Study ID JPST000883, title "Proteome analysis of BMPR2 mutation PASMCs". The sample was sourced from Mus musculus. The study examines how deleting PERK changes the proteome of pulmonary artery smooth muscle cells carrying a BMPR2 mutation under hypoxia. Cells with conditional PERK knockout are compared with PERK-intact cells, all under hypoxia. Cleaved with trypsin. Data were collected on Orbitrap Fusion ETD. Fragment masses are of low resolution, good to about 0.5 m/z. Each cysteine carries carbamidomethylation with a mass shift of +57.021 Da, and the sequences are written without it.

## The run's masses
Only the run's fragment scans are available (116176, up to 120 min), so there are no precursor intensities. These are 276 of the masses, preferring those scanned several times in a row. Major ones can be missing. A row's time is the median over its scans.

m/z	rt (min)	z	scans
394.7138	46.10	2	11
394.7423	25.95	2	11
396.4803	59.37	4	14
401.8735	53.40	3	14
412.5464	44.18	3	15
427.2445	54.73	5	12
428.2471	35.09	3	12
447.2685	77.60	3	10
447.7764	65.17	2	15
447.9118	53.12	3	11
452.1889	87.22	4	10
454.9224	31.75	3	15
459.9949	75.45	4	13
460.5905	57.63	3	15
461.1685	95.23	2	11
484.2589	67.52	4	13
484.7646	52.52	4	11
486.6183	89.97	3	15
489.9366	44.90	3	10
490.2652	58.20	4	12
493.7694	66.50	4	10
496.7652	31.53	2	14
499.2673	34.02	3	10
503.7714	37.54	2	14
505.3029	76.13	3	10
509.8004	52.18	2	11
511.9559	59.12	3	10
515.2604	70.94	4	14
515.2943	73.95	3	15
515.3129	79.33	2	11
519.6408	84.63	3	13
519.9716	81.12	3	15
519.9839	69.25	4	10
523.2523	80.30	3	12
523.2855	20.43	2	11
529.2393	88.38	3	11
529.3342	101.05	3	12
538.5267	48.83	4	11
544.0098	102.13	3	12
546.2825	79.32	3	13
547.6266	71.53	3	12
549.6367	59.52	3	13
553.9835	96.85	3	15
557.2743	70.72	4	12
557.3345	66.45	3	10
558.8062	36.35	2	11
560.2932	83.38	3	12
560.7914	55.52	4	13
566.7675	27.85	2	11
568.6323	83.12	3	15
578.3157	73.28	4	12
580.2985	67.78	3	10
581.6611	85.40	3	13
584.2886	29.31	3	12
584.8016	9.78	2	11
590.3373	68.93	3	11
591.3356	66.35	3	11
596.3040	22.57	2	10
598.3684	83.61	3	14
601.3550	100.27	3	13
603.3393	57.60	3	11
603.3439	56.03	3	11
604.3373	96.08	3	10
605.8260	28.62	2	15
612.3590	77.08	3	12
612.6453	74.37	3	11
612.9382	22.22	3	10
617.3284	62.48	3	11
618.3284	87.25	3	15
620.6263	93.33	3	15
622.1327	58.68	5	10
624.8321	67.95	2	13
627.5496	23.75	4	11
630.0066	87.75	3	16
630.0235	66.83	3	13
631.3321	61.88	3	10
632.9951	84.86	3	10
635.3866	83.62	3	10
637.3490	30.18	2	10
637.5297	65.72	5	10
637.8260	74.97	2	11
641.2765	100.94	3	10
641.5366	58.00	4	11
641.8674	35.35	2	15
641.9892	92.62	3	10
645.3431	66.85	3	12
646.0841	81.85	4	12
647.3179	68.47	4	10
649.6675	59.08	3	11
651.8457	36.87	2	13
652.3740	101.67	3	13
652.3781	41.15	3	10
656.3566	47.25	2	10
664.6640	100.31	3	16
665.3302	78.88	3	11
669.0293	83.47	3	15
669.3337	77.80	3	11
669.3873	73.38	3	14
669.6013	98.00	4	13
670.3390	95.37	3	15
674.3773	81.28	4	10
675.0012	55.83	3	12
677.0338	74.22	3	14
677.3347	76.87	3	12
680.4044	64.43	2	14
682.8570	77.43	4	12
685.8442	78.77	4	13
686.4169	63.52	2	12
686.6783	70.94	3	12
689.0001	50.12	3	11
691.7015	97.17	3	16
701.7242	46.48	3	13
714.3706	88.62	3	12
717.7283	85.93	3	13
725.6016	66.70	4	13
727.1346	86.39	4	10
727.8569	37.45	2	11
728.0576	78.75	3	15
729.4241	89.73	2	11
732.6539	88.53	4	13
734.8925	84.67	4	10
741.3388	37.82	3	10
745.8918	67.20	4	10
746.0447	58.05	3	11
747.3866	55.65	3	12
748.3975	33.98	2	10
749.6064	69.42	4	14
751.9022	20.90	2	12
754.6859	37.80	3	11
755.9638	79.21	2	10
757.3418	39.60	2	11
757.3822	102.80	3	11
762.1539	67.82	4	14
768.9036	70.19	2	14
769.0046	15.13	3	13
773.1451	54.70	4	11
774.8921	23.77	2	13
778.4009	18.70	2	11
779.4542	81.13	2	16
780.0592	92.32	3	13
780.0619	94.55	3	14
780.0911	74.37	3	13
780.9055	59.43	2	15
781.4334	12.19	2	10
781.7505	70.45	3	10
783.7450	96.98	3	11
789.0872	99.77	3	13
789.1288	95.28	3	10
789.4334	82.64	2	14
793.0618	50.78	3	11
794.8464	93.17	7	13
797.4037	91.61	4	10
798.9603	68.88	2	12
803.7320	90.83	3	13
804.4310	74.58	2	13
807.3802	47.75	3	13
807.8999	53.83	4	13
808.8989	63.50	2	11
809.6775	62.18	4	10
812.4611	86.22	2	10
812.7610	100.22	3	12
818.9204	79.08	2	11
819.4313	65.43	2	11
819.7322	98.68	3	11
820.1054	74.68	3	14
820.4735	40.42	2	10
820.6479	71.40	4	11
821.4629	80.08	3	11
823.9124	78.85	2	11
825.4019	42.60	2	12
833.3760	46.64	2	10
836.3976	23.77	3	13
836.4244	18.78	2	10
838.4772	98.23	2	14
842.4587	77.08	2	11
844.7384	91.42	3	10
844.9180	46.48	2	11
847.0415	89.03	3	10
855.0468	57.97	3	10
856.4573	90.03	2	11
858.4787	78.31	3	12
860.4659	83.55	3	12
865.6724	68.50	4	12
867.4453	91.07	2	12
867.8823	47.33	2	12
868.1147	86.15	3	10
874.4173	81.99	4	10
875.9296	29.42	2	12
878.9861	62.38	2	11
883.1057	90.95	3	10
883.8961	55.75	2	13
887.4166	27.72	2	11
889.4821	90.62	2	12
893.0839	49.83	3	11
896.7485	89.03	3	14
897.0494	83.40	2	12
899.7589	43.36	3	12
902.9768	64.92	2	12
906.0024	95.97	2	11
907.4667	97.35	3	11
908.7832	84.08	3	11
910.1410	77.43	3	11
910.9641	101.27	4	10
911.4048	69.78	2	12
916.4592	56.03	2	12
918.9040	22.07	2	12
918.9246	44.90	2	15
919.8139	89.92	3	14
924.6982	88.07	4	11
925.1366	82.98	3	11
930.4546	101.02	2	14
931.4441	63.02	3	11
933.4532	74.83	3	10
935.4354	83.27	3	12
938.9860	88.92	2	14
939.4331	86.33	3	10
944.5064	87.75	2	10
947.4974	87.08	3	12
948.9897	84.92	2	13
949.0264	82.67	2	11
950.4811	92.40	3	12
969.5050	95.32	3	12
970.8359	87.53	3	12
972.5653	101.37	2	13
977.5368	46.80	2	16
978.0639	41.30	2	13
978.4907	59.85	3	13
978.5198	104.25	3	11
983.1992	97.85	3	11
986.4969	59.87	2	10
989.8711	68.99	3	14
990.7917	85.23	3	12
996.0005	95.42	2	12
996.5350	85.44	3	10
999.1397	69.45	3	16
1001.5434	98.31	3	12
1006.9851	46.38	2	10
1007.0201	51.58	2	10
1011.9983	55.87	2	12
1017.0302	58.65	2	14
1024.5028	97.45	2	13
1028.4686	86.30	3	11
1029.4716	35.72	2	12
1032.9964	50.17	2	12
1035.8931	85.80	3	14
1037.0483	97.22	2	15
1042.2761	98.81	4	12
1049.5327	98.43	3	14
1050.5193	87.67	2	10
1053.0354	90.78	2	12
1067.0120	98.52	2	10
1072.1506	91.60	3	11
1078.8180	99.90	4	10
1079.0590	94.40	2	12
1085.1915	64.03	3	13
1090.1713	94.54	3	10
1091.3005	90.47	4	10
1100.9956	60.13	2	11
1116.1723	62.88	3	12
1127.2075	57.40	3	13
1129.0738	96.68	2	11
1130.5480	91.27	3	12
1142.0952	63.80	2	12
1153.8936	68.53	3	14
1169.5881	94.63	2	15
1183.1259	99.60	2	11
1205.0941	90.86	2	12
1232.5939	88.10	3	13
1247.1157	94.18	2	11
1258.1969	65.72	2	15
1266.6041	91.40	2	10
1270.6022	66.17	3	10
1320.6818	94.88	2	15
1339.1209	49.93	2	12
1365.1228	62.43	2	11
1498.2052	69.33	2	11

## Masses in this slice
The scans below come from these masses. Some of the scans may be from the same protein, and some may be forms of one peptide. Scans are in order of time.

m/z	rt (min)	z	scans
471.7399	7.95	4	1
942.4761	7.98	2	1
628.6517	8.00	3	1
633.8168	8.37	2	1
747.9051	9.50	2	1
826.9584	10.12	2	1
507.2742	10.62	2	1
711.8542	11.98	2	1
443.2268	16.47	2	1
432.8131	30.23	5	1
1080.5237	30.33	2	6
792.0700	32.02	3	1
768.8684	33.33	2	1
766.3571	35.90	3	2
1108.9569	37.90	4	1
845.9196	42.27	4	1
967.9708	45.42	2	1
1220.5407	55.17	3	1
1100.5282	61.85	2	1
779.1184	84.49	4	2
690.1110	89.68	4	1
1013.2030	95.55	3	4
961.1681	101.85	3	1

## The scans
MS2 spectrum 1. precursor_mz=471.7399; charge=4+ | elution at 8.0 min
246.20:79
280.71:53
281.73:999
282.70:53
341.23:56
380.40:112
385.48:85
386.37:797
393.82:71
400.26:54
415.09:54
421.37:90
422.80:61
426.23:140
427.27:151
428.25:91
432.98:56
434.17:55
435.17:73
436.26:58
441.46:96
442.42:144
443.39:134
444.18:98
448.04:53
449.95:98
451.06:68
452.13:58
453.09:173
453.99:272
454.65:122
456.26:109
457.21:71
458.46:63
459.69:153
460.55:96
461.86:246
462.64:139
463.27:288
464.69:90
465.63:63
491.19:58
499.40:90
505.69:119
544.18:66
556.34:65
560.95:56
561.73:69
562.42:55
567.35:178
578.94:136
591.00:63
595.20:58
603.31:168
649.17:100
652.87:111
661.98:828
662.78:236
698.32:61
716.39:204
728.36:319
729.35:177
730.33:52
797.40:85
Peptide: LAGKGTAEPHSASDAGMKR - confident, 99%
From: Lysophosphatidylserine lipase ABHD12 (Abhd12, Q99LR1)
Peak annotations:
281.73: y5++
386.37: y11+++
427.27: b5
461.86: y9++
491.19: y4
560.95: b12++
562.42: y5
578.94: y11++
661.98: b14++
728.36: b8

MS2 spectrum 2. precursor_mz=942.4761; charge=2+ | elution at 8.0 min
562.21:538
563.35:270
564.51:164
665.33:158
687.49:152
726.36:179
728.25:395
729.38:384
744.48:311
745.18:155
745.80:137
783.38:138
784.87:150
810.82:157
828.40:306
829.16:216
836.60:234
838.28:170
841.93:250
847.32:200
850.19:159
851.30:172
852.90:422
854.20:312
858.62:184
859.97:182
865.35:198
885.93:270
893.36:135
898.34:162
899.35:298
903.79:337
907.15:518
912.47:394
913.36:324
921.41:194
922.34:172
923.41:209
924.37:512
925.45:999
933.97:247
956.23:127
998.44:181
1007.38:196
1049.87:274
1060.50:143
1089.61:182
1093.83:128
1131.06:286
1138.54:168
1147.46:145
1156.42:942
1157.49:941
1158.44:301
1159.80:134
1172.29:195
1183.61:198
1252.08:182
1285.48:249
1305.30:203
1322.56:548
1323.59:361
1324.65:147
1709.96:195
Peptide: LAGKGTAEPHSASDAGMKR - confident, 99%
From: Lysophosphatidylserine lipase ABHD12 (Abhd12, Q99LR1)
Peak annotations:
562.21: y5
563.35: y5 iso1
728.25: b8
885.93: y18++
922.34: y9
1156.42: y11
1285.48: y12
1322.56: b14
1323.59: b14 iso1

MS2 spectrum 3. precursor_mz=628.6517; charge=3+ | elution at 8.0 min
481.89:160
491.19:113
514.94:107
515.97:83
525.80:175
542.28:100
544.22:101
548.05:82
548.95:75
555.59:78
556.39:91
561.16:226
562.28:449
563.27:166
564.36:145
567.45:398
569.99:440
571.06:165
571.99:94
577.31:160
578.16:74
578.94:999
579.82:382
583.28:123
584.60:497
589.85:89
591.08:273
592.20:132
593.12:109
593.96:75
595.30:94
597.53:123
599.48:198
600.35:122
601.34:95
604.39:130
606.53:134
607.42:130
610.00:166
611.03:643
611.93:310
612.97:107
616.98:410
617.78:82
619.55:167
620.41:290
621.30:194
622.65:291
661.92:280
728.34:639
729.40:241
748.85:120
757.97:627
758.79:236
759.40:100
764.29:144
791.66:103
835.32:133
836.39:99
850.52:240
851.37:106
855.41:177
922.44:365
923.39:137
The same neutral mass as scan 1, at another charge and at about the same time. The peaks in common include that scan's b8, b14++, y4, y5 and y11++.
Peptide: LAGKGTAEPHSASDAGMKR - confident, 99%
From: Lysophosphatidylserine lipase ABHD12 (Abhd12, Q99LR1)
Peak annotations:
481.89: b10++
491.19: y4
562.28: y5
563.27: y5 iso1
567.45: y17+++
578.94: y11++
599.48: b7
604.39: b13++
661.92: b14++
728.34: b8
757.97: y15++
764.29: y7
835.32: y8
850.52: y17++
855.41: b18++
922.44: y9
923.39: y9 iso1

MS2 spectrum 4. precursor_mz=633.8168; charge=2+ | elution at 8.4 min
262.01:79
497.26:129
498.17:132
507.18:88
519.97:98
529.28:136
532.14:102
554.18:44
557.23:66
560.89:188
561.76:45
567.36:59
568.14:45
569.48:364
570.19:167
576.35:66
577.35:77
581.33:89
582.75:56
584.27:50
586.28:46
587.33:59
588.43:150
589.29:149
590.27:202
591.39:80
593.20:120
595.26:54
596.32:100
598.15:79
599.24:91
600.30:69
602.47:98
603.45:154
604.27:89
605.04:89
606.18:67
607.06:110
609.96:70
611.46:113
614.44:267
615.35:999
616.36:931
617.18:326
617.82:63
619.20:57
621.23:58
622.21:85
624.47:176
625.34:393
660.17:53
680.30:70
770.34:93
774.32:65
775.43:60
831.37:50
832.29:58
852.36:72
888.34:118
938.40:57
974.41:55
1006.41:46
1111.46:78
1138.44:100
Peptide: KNSYMNPERK - probable, 90%
From: Neprilysin (Mme, Q61391)
Peak annotations:
529.28: y4
560.89: b9++ or y9-H2O++
569.48: y9++
774.32: y6
1006.41: y8-H2O
1138.44: y9

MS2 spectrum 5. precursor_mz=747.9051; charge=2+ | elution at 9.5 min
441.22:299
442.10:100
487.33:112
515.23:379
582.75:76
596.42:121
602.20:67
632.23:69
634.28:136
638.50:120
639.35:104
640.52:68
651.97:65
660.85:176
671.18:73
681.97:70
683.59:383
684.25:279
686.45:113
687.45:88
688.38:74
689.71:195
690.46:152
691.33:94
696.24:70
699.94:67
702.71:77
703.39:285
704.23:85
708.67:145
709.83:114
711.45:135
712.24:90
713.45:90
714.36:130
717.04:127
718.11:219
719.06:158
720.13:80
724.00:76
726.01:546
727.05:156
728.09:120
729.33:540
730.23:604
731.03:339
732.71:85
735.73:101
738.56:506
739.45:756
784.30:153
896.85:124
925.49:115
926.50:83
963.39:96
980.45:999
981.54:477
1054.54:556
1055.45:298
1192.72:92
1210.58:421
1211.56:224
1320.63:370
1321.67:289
Peptide: KRTEPVTLEHER - confident, 99%
From: Lysophosphatidylserine lipase ABHD12 (Abhd12, Q99LR1)
Peak annotations:
441.22: y3
442.10: y3 iso1
487.33: a4
515.23: b4
596.42: b10++
711.45: b6
738.56: prec-H2O++
784.30: y6
925.49: b8
926.50: b8 iso1
980.45: y8
981.54: y8 iso1
1054.54: b9
1055.45: b9 iso1
1210.58: y10
1211.56: y10 iso1
1320.63: b11
1321.67: b11 iso1

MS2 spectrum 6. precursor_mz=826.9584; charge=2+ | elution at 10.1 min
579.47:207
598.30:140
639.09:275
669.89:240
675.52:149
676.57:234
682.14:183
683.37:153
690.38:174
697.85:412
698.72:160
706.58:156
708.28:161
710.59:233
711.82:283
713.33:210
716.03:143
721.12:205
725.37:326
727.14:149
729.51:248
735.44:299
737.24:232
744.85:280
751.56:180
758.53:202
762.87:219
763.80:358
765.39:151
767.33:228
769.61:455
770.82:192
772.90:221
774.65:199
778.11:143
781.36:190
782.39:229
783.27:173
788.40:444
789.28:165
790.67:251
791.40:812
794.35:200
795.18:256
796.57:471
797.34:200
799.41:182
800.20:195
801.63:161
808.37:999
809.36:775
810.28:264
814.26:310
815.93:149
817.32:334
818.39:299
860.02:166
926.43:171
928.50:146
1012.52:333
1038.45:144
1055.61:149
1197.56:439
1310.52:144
Peptide: KITIGQSPTEKGHTR - confident, 99%
From: C-1-tetrahydrofolate synthase, cytoplasmic (Mthfd1, Q922D8)
Peak annotations:
598.30: y5
706.58: y13++
926.43: b9
1012.52: y9
1038.45: b10-NH3
1055.61: b10
1197.56: y11
1310.52: y12

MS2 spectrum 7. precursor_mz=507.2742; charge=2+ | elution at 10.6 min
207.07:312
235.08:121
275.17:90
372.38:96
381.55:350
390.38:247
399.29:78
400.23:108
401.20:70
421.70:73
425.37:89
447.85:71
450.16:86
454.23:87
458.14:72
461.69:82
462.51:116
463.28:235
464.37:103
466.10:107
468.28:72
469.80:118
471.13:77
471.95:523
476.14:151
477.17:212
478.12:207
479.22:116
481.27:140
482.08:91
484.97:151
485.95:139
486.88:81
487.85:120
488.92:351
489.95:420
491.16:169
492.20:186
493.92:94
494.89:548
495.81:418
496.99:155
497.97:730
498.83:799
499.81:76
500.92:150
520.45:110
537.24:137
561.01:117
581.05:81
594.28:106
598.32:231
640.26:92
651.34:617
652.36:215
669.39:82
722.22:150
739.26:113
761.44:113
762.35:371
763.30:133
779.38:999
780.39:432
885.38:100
Peptide: AYQNYVKK - confident, 99%
From: Neprilysin (Mme, Q61391)
Peak annotations:
207.07: a2
235.08: b2
275.17: y2
390.38: y6++
471.95: y7++
477.17: b4
497.97: prec-H2O++
537.24: y4
640.26: b5
651.34: y5
652.36: y5 iso1
722.22: b6-NH3
739.26: b6
779.38: y6
780.39: y6 iso1

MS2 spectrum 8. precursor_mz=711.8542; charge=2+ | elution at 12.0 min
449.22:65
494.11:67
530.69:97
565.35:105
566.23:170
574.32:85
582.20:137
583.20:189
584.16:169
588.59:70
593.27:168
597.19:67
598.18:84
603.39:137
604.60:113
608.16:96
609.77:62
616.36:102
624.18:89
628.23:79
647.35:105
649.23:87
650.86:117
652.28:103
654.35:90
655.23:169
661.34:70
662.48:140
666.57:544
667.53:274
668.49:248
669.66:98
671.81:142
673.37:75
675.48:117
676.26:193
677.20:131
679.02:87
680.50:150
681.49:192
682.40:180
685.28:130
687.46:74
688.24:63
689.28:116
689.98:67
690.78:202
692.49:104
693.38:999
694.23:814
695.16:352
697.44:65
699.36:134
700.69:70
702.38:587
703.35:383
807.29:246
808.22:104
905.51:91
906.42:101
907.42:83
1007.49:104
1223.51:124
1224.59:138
Peptide: AKSETVLTCSNGR - confident, 99%
From: Integrin alpha-3 (Itga3, Q62470)
Peak annotations:
593.27: y5
598.18: b6-H2O
616.36: b6
676.26: y6-H2O or y12++
694.23: y6
695.16: y6 iso1
702.38: prec-H2O++
807.29: y7
808.22: y7 iso1
906.42: y8
1007.49: y9
1223.51: y11

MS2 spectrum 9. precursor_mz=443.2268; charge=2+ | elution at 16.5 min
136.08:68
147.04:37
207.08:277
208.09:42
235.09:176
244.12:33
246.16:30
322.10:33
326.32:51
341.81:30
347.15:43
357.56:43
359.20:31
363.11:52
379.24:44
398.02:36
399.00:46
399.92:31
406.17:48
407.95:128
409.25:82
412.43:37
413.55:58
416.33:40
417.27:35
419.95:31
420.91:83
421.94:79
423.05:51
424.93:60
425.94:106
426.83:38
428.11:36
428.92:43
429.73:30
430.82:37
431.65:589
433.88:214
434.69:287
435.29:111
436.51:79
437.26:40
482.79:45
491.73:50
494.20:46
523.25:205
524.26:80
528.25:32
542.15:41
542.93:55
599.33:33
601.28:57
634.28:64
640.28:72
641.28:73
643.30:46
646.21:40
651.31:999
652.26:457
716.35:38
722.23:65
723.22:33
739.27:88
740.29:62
Against scan 7, the neutral mass is about 128.09 Da lighter. Recurring here: that scan's b2, b5 and b6. Moved by the same mass, divided by the ion's charge: that scan's y2 to 147.04 (y1 here), y4 to 409.25 (y3 here), y5 to 523.25 (y4 here), y6 to 651.31 (y5 here), y7++ to 407.95 (y6++ here).
Peptide: AYQNYVK - confident, 99%
From: Neprilysin (Mme, Q61391)
Peak annotations:
136.08: imm Y
147.04: y1
207.08: a2
235.09: b2
246.16: y2
363.11: b3
407.95: y6++
409.25: y3
523.25: y4
524.26: y4 iso1
634.28: y5-NH3
640.28: b5
651.31: y5
652.26: y5 iso1
739.27: b6

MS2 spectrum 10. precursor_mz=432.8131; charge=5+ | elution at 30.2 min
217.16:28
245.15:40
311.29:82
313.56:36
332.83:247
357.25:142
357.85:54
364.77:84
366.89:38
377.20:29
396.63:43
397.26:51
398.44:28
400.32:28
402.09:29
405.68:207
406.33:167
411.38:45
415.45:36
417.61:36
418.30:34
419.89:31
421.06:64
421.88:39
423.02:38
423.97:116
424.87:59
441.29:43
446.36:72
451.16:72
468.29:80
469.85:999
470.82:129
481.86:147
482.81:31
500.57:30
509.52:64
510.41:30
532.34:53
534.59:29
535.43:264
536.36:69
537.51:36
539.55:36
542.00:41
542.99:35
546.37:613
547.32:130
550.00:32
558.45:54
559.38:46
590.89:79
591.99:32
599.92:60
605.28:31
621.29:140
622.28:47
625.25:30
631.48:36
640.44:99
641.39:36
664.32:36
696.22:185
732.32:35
Peptide: IKEEYEVAEMGAPHGSASVR - probable, 90%
From: Interferon-induced transmembrane protein 3 (Ifitm3, Q9CQW9)
Peak annotations:
357.25: y7++ or y11+++
405.68: y8++
423.97: y13+++
469.85: y10++
481.86: b8++
535.43: y11++
546.37: b9++
640.44: b11++ or y18+++

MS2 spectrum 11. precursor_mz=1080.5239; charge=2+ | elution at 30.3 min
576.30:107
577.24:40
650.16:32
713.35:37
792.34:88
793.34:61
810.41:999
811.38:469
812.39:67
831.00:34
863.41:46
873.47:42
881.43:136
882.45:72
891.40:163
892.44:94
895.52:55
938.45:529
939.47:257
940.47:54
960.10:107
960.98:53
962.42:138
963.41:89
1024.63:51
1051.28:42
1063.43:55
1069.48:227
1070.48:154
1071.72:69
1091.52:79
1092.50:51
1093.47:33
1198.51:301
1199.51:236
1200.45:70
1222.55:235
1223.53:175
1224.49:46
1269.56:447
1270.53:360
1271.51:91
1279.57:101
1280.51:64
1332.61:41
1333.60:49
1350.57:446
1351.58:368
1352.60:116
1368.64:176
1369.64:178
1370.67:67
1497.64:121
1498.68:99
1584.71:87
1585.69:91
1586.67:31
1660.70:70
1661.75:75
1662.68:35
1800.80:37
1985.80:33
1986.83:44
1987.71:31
Peptide: IKEEYEVAEMGAPHGSASVR - confident, 99%
From: Interferon-induced transmembrane protein 3 (Ifitm3, Q9CQW9)
Peak annotations:
576.30: y6
577.24: y6 iso1
713.35: y7
792.34: b6
810.41: y8
811.38: y8 iso1
831.00: y16++
873.47: b7-H2O
881.43: y9
882.45: y9 iso1
891.40: b7
892.44: b7 iso1
895.52: y17++
938.45: y10
939.47: y10 iso1
960.10: y18++
962.42: b8
963.41: b8 iso1
1063.43: a9
1069.48: y11
1070.48: y11 iso1
1091.52: b9
1092.50: b9 iso1
1198.51: y12
1199.51: y12 iso1
1222.55: b10
1223.53: b10 iso1
1269.56: y13
1270.53: y13 iso1
1279.57: b11
1280.51: b11 iso1
1332.61: b12-H2O
1333.60: b12-NH3
1350.57: b12
1351.58: b12 iso1
1368.64: y14
1369.64: y14 iso1
1497.64: y15
1498.68: y15 iso1
1584.71: b14
1585.69: b14 iso1
1660.70: y16
1661.75: y16 iso1
1985.80: b19
1986.83: b19 iso1

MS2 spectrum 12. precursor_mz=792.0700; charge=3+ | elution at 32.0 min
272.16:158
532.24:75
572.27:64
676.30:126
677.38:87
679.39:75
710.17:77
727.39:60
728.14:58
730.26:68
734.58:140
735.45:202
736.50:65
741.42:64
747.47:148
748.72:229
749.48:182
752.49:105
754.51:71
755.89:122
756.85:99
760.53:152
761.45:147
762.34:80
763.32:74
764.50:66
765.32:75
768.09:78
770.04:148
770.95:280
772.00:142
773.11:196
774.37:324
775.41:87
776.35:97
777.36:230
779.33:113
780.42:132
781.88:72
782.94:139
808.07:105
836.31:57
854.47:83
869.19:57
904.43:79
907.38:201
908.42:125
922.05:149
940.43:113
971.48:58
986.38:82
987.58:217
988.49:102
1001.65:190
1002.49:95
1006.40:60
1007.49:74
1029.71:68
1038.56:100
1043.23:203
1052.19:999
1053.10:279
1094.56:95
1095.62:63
Peptide: ESRPQQQPPALRPEVEMEPR - probable, 90%
From: Furin (Furin, P23188)
Peak annotations:
272.16: y2
532.24: y4
760.53: y6
808.07: b14++
836.31: b7-H2O
854.47: b7
922.05: b16++
986.38: y8
987.58: b17++
1001.65: y17++
1043.23: b18-H2O++
1052.19: b18++

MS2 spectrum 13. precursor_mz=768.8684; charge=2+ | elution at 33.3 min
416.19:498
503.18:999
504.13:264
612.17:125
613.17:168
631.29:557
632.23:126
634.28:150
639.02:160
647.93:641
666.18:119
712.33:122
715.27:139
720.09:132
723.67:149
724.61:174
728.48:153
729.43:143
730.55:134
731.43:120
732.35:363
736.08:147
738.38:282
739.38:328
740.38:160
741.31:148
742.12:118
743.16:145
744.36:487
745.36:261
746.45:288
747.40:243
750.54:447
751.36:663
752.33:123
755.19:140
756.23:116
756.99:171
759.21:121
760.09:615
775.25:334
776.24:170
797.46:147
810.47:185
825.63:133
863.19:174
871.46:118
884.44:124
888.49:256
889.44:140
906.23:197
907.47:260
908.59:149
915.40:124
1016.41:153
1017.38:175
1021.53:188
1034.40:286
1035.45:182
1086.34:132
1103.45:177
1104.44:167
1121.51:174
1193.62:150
Peptide: ELTGDNYLQSPSGR - confident, 99%
From: Interleukin-17 receptor A (Il17ra, Q60943)
Peak annotations:
416.19: y4
503.18: y5
504.13: y5 iso1
612.17: b6-H2O
613.17: b6-NH3
631.29: y6
632.23: y6 iso1
647.93: y12++
744.36: y7
745.36: y7 iso1
760.09: prec-H2O++
775.25: b7-H2O
907.47: y8
908.59: y8 iso1
1016.41: b9-H2O
1017.38: b9-NH3
1021.53: y9
1034.40: b9
1035.45: b9 iso1
1103.45: b10-H2O
1121.51: b10
1193.62: y11

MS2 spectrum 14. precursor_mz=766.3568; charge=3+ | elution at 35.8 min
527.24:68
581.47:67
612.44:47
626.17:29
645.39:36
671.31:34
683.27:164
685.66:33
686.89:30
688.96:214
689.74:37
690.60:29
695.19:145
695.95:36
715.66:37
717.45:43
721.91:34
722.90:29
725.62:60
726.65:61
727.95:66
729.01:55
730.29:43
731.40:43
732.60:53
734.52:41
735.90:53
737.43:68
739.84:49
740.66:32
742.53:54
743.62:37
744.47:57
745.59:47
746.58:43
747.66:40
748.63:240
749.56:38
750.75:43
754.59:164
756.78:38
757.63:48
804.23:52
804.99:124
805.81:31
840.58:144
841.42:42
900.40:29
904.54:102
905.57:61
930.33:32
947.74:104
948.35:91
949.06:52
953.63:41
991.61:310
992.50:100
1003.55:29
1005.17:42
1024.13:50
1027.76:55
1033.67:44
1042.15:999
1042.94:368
Peptide: TLTSSQACVVCEEGYSLHQK - probable, 90%
From: Furin (Furin, P23188)
Peak annotations:
612.44: y5
695.19: y18+++
804.99: y13++
840.58: y14++
904.54: y15++
947.74: y16++
948.35: b9
991.61: y17++
1042.15: y18++

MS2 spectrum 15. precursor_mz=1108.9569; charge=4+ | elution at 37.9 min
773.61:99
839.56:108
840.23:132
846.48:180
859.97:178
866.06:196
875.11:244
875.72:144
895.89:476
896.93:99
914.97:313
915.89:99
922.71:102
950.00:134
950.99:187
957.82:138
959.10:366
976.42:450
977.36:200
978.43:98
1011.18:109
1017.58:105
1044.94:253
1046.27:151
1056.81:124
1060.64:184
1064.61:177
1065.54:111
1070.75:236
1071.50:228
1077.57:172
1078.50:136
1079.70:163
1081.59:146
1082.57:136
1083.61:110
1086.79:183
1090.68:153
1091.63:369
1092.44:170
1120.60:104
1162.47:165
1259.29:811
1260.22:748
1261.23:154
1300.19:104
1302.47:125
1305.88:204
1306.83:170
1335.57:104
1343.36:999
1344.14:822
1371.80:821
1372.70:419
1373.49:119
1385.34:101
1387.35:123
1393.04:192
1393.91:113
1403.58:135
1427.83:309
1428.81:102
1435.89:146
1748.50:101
Peptide: ASVCTPCHASCATCQGPAPTDCLSCPSHASLDPVEQTCSR - probable, 90%
From: Furin (Furin, P23188)
Peak annotations:
846.48: b15++
875.11: b16++
895.89: y24+++
914.97: y25+++
959.10: b18++
976.42: y8
977.36: y8 iso1
1071.50: b10
1091.63: y9
1092.44: y9 iso1
1259.29: y22++
1302.47: b12
1305.88: y35+++
1343.36: y24++
1371.80: y25++
1403.58: b13
1435.89: y26++

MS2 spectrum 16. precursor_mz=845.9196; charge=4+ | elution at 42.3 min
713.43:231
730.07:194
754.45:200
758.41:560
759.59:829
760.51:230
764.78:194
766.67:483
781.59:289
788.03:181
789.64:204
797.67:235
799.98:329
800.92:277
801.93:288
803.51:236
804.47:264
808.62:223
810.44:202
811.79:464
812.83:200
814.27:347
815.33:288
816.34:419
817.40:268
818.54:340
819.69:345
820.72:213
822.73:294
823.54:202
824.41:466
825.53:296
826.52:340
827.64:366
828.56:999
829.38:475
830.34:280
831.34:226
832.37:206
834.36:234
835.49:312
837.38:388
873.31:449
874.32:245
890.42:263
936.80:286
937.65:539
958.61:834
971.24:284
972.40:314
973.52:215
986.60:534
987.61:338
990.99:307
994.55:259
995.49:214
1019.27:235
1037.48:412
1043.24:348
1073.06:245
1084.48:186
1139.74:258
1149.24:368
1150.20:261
Peptide: DINKLEEQNPDIVSEKQPTTEVDPTHFEK - confident, 99%
From: Tyrosine-protein kinase JAK1 (Jak1, P52332)
Peak annotations:
713.43: b6
758.41: y6
873.31: y7
874.32: y7 iso1
936.80: y16++
972.40: y8
973.52: y8 iso1
986.60: y17++
990.99: b17++
1043.24: y18++
1084.48: b9
1149.24: y20++

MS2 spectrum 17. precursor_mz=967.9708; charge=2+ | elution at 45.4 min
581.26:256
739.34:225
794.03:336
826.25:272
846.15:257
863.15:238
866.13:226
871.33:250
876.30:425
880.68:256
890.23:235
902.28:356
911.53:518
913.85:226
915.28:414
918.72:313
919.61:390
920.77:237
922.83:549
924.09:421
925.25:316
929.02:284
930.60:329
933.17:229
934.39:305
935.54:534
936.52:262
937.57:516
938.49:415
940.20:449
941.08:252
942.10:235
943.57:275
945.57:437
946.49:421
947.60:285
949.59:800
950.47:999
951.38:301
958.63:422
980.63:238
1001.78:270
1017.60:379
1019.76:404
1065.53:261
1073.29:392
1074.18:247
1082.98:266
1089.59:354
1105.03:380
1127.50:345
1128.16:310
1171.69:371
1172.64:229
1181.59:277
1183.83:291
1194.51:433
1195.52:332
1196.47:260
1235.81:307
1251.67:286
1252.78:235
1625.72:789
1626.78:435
Peptide: LGLPSRDYYECTGIYK - probable, 90%
From: Neprilysin (Mme, Q61391)
Peak annotations:
581.26: y5
739.34: b7
826.25: y13++
902.28: b8
911.53: y15++
958.63: prec-H2O++
1065.53: b9
1194.51: b10
1195.52: b10 iso1
1625.72: b14
1626.78: b14 iso1

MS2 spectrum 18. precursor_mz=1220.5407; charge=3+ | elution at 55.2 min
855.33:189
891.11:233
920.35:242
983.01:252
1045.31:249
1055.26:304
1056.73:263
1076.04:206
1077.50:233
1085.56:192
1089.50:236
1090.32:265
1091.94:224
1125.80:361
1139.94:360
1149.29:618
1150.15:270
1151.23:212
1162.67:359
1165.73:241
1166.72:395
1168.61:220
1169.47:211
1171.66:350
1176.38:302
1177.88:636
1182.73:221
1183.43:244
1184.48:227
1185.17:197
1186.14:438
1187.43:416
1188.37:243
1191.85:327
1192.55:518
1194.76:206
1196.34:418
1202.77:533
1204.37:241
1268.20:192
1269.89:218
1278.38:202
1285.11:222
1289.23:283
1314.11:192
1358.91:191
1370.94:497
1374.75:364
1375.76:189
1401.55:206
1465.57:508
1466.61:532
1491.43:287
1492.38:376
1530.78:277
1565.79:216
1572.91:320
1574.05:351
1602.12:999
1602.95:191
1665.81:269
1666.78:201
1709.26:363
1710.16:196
Peptide: NQSQGYNQWQQGQ[+0.9840]FWGQKPWSQHYHQGYY - unlikely, 20%; NQSQGYNQWQQ[+0.9840]GQFWGQKPWSQHYHQGYY - unlikely, 15%; NQSQGYNQWQQGQFWGQKPWSQHYHQGYY as its M+1 isotope - unlikely, 15%; NQSQGYNQWQQGQFWGQKPWSQ[+0.9840]HYHQGYY - unlikely, 10%
From: Heterogeneous nuclear ribonucleoprotein U (Hnrnpu, Q8VEK3), if the peptide is right
Peak annotations, taking the likeliest candidate:
920.35: b8
983.01: y15++
1056.73: y16++
1077.50: y8-H2O
1139.94: y27+++
1149.29: y18++
1182.73: y28+++ or y9
1370.94: y21++
1401.55: b12-H2O
1465.57: y11
1466.61: y11 iso1
1565.79: b25++
1602.12: y25++
1665.81: y26++
1709.26: y27++

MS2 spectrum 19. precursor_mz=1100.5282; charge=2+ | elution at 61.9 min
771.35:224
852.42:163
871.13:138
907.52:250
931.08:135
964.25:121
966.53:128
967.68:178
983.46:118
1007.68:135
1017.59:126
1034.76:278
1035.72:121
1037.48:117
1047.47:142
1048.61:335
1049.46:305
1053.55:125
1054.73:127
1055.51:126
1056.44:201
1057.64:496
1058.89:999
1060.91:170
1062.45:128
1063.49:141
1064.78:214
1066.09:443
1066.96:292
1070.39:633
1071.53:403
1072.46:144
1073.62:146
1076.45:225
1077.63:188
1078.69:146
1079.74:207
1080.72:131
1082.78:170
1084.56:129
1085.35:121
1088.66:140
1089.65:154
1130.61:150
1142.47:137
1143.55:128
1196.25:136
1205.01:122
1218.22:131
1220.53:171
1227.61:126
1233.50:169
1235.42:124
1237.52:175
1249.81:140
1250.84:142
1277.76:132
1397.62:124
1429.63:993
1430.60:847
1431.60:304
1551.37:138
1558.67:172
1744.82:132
Peptide: KAQEWQPVYSMSQLSFDR - probable, 90%
From: Tyrosine-protein kinase JAK1 (Jak1, P52332)
Peak annotations:
771.35: b6
852.42: y7
967.68: b8
983.46: y8
1070.39: y9
1071.53: y9 iso1
1130.61: b9
1233.50: y10
1429.63: y12
1430.60: y12 iso1

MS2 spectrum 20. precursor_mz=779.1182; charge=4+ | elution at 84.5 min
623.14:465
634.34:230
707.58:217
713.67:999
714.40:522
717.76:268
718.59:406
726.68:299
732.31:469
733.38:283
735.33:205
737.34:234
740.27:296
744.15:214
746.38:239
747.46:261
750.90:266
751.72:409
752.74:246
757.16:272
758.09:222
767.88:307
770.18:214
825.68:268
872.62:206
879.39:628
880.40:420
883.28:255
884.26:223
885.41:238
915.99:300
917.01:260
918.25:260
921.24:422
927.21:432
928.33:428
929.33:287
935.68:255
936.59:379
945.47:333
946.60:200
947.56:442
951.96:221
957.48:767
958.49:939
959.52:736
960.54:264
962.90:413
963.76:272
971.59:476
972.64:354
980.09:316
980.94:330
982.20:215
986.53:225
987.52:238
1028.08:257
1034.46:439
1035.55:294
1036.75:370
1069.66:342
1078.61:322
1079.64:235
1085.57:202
Peptide: LLPDIYGWPVASDNWDQTYGTSWTAEK - possible, 60%
From: Neprilysin (Mme, Q61391), if the peptide is right
Peak annotations:
634.34: y5
714.40: b13++
879.39: y8
880.40: y8 iso1
958.49: b8
959.52: b8 iso1
1036.75: b18++
1078.61: y19++

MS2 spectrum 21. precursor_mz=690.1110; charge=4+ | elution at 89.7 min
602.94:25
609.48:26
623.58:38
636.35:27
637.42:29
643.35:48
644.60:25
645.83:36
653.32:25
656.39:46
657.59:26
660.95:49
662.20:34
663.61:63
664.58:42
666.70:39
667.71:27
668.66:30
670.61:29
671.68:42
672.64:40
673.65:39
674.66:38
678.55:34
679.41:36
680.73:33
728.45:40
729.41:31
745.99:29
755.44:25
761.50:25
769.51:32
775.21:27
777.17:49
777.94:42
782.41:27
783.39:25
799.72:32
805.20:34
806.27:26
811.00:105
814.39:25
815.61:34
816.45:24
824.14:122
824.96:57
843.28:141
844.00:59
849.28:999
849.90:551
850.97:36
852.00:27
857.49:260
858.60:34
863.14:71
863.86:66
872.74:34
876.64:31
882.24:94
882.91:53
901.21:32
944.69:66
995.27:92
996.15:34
Peptide: AVVGEEALTSDDLLYLEFLQKFEK - probable, 90%
From: V-type proton ATPase subunit B, brain isoform (Atp6v1b2, P62814)
Peak annotations:
656.39: b7
657.59: b7 iso1
679.41: y5
843.28: y13++
857.49: y22-H2O+++ or y22-NH3+++
995.27: y16++

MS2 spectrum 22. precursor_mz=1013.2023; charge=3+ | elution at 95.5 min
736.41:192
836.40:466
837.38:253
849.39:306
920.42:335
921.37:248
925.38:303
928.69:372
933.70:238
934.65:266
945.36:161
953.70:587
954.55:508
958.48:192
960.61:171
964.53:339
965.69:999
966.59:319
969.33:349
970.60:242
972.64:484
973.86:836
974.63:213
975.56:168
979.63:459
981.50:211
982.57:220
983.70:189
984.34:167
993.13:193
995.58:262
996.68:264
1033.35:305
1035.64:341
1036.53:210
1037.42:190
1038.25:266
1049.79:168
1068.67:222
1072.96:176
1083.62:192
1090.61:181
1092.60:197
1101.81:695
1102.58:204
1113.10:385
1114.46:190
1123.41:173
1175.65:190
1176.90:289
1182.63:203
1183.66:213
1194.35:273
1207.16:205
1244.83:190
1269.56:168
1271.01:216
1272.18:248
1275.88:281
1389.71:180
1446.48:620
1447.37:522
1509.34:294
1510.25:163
Peptide: RVPEATPLLDASSLEYLFAQGQYDLIK - probable, 90%
From: Tyrosine-protein kinase JAK1 (Jak1, P52332)
Peak annotations:
836.40: y7
837.38: y7 iso1
928.69: b17++
960.61: b9-NH3
964.53: y8
973.86: y17++
1035.64: y9
1036.53: y9 iso1
1092.60: b10
1101.81: b20++
1182.63: y10
1194.35: b22++
1275.88: b23++
1389.71: b25++
1446.48: b26++

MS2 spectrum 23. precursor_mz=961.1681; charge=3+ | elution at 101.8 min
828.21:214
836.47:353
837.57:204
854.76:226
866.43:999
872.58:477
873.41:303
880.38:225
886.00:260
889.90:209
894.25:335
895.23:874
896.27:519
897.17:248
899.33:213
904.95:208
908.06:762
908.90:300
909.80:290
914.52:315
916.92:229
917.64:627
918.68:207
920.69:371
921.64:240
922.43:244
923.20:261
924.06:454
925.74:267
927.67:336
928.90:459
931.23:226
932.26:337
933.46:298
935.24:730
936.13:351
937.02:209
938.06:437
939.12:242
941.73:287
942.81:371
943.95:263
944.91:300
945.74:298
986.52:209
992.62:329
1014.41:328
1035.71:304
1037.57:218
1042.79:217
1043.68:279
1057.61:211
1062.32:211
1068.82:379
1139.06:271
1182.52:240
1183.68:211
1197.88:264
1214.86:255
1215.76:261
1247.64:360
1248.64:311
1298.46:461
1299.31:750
Against scan 22, this peptide measures about 156.10 Da lighter. Recurring here: scan 22's y7, y9 and y10. Shifted by that mass, divided by the ion's charge: that scan's b23++ to 1197.88 (b22++ here).
Peptide: VPEATPLLDASSLEYLFAQGQYDLIK - possible, 60%
From: Tyrosine-protein kinase JAK1 (Jak1, P52332), if the peptide is right
Peak annotations:
836.47: y7
837.57: y7 iso1
924.06: b17++
938.06: y16++
1035.71: y9
1182.52: y10
1183.68: y10 iso1
1197.88: b22++

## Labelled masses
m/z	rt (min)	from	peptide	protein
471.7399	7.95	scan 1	LAGKGTAEPHSASDAGMKR	Abhd12
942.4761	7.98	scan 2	LAGKGTAEPHSASDAGMKR	Abhd12
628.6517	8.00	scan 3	LAGKGTAEPHSASDAGMKR	Abhd12
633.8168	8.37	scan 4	KNSYMNPERK	Mme
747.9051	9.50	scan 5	KRTEPVTLEHER	Abhd12
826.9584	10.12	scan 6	KITIGQSPTEKGHTR	Mthfd1
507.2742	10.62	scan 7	AYQNYVKK	Mme
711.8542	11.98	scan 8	AKSETVLTCSNGR	Itga3
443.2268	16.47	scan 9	AYQNYVK	Mme
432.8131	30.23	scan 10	IKEEYEVAEMGAPHGSASVR	Ifitm3
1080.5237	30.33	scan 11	IKEEYEVAEMGAPHGSASVR	Ifitm3
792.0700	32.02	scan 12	ESRPQQQPPALRPEVEMEPR	Furin
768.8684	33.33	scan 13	ELTGDNYLQSPSGR	Il17ra
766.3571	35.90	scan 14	TLTSSQACVVCEEGYSLHQK	Furin
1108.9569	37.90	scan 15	ASVCTPCHASCATCQGPAPTDCLSCPSHASLDPVEQTCSR	Furin
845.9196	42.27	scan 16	DINKLEEQNPDIVSEKQPTTEVDPTHFEK	Jak1
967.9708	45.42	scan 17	LGLPSRDYYECTGIYK	Mme
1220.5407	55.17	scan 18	NQSQGYNQWQQGQ[+0.9840]FWGQKPWSQHYHQGYY (only a guess)	Hnrnpu, if the peptide is right
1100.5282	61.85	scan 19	KAQEWQPVYSMSQLSFDR	Jak1
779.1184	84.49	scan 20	LLPDIYGWPVASDNWDQTYGTSWTAEK (uncertain)	Mme, if the peptide is right
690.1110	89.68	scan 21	AVVGEEALTSDDLLYLEFLQKFEK	Atp6v1b2
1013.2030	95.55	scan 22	RVPEATPLLDASSLEYLFAQGQYDLIK	Jak1
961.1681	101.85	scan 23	VPEATPLLDASSLEYLFAQGQYDLIK (uncertain)	Jak1, if the peptide is right

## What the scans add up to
- Scans 1, 2, 3 and 5: 2 peptides of Lysophosphatidylserine lipase ABHD12 (Abhd12, Q99LR1). These scans cover residues 3-14 and 42-60 of its 398 residues.
- Scans 4, 7, 9 and 17: 4 peptides of Neprilysin (Mme, Q61391). These scans cover residues 224-239, 661-668 and 737-746 of its 750 residues. Scan 20 may belong here too.
- Scans 12, 14 and 15: 3 peptides of Furin (Furin, P23188). These scans cover residues 589-608, 638-677 and 684-703 of its 793 residues.
- Scans 16, 19 and 22: 3 peptides of Tyrosine-protein kinase JAK1 (Jak1, P52332). These scans cover residues 142-168, 559-576 and 843-871 of its 1153 residues. Scan 23 may belong here too.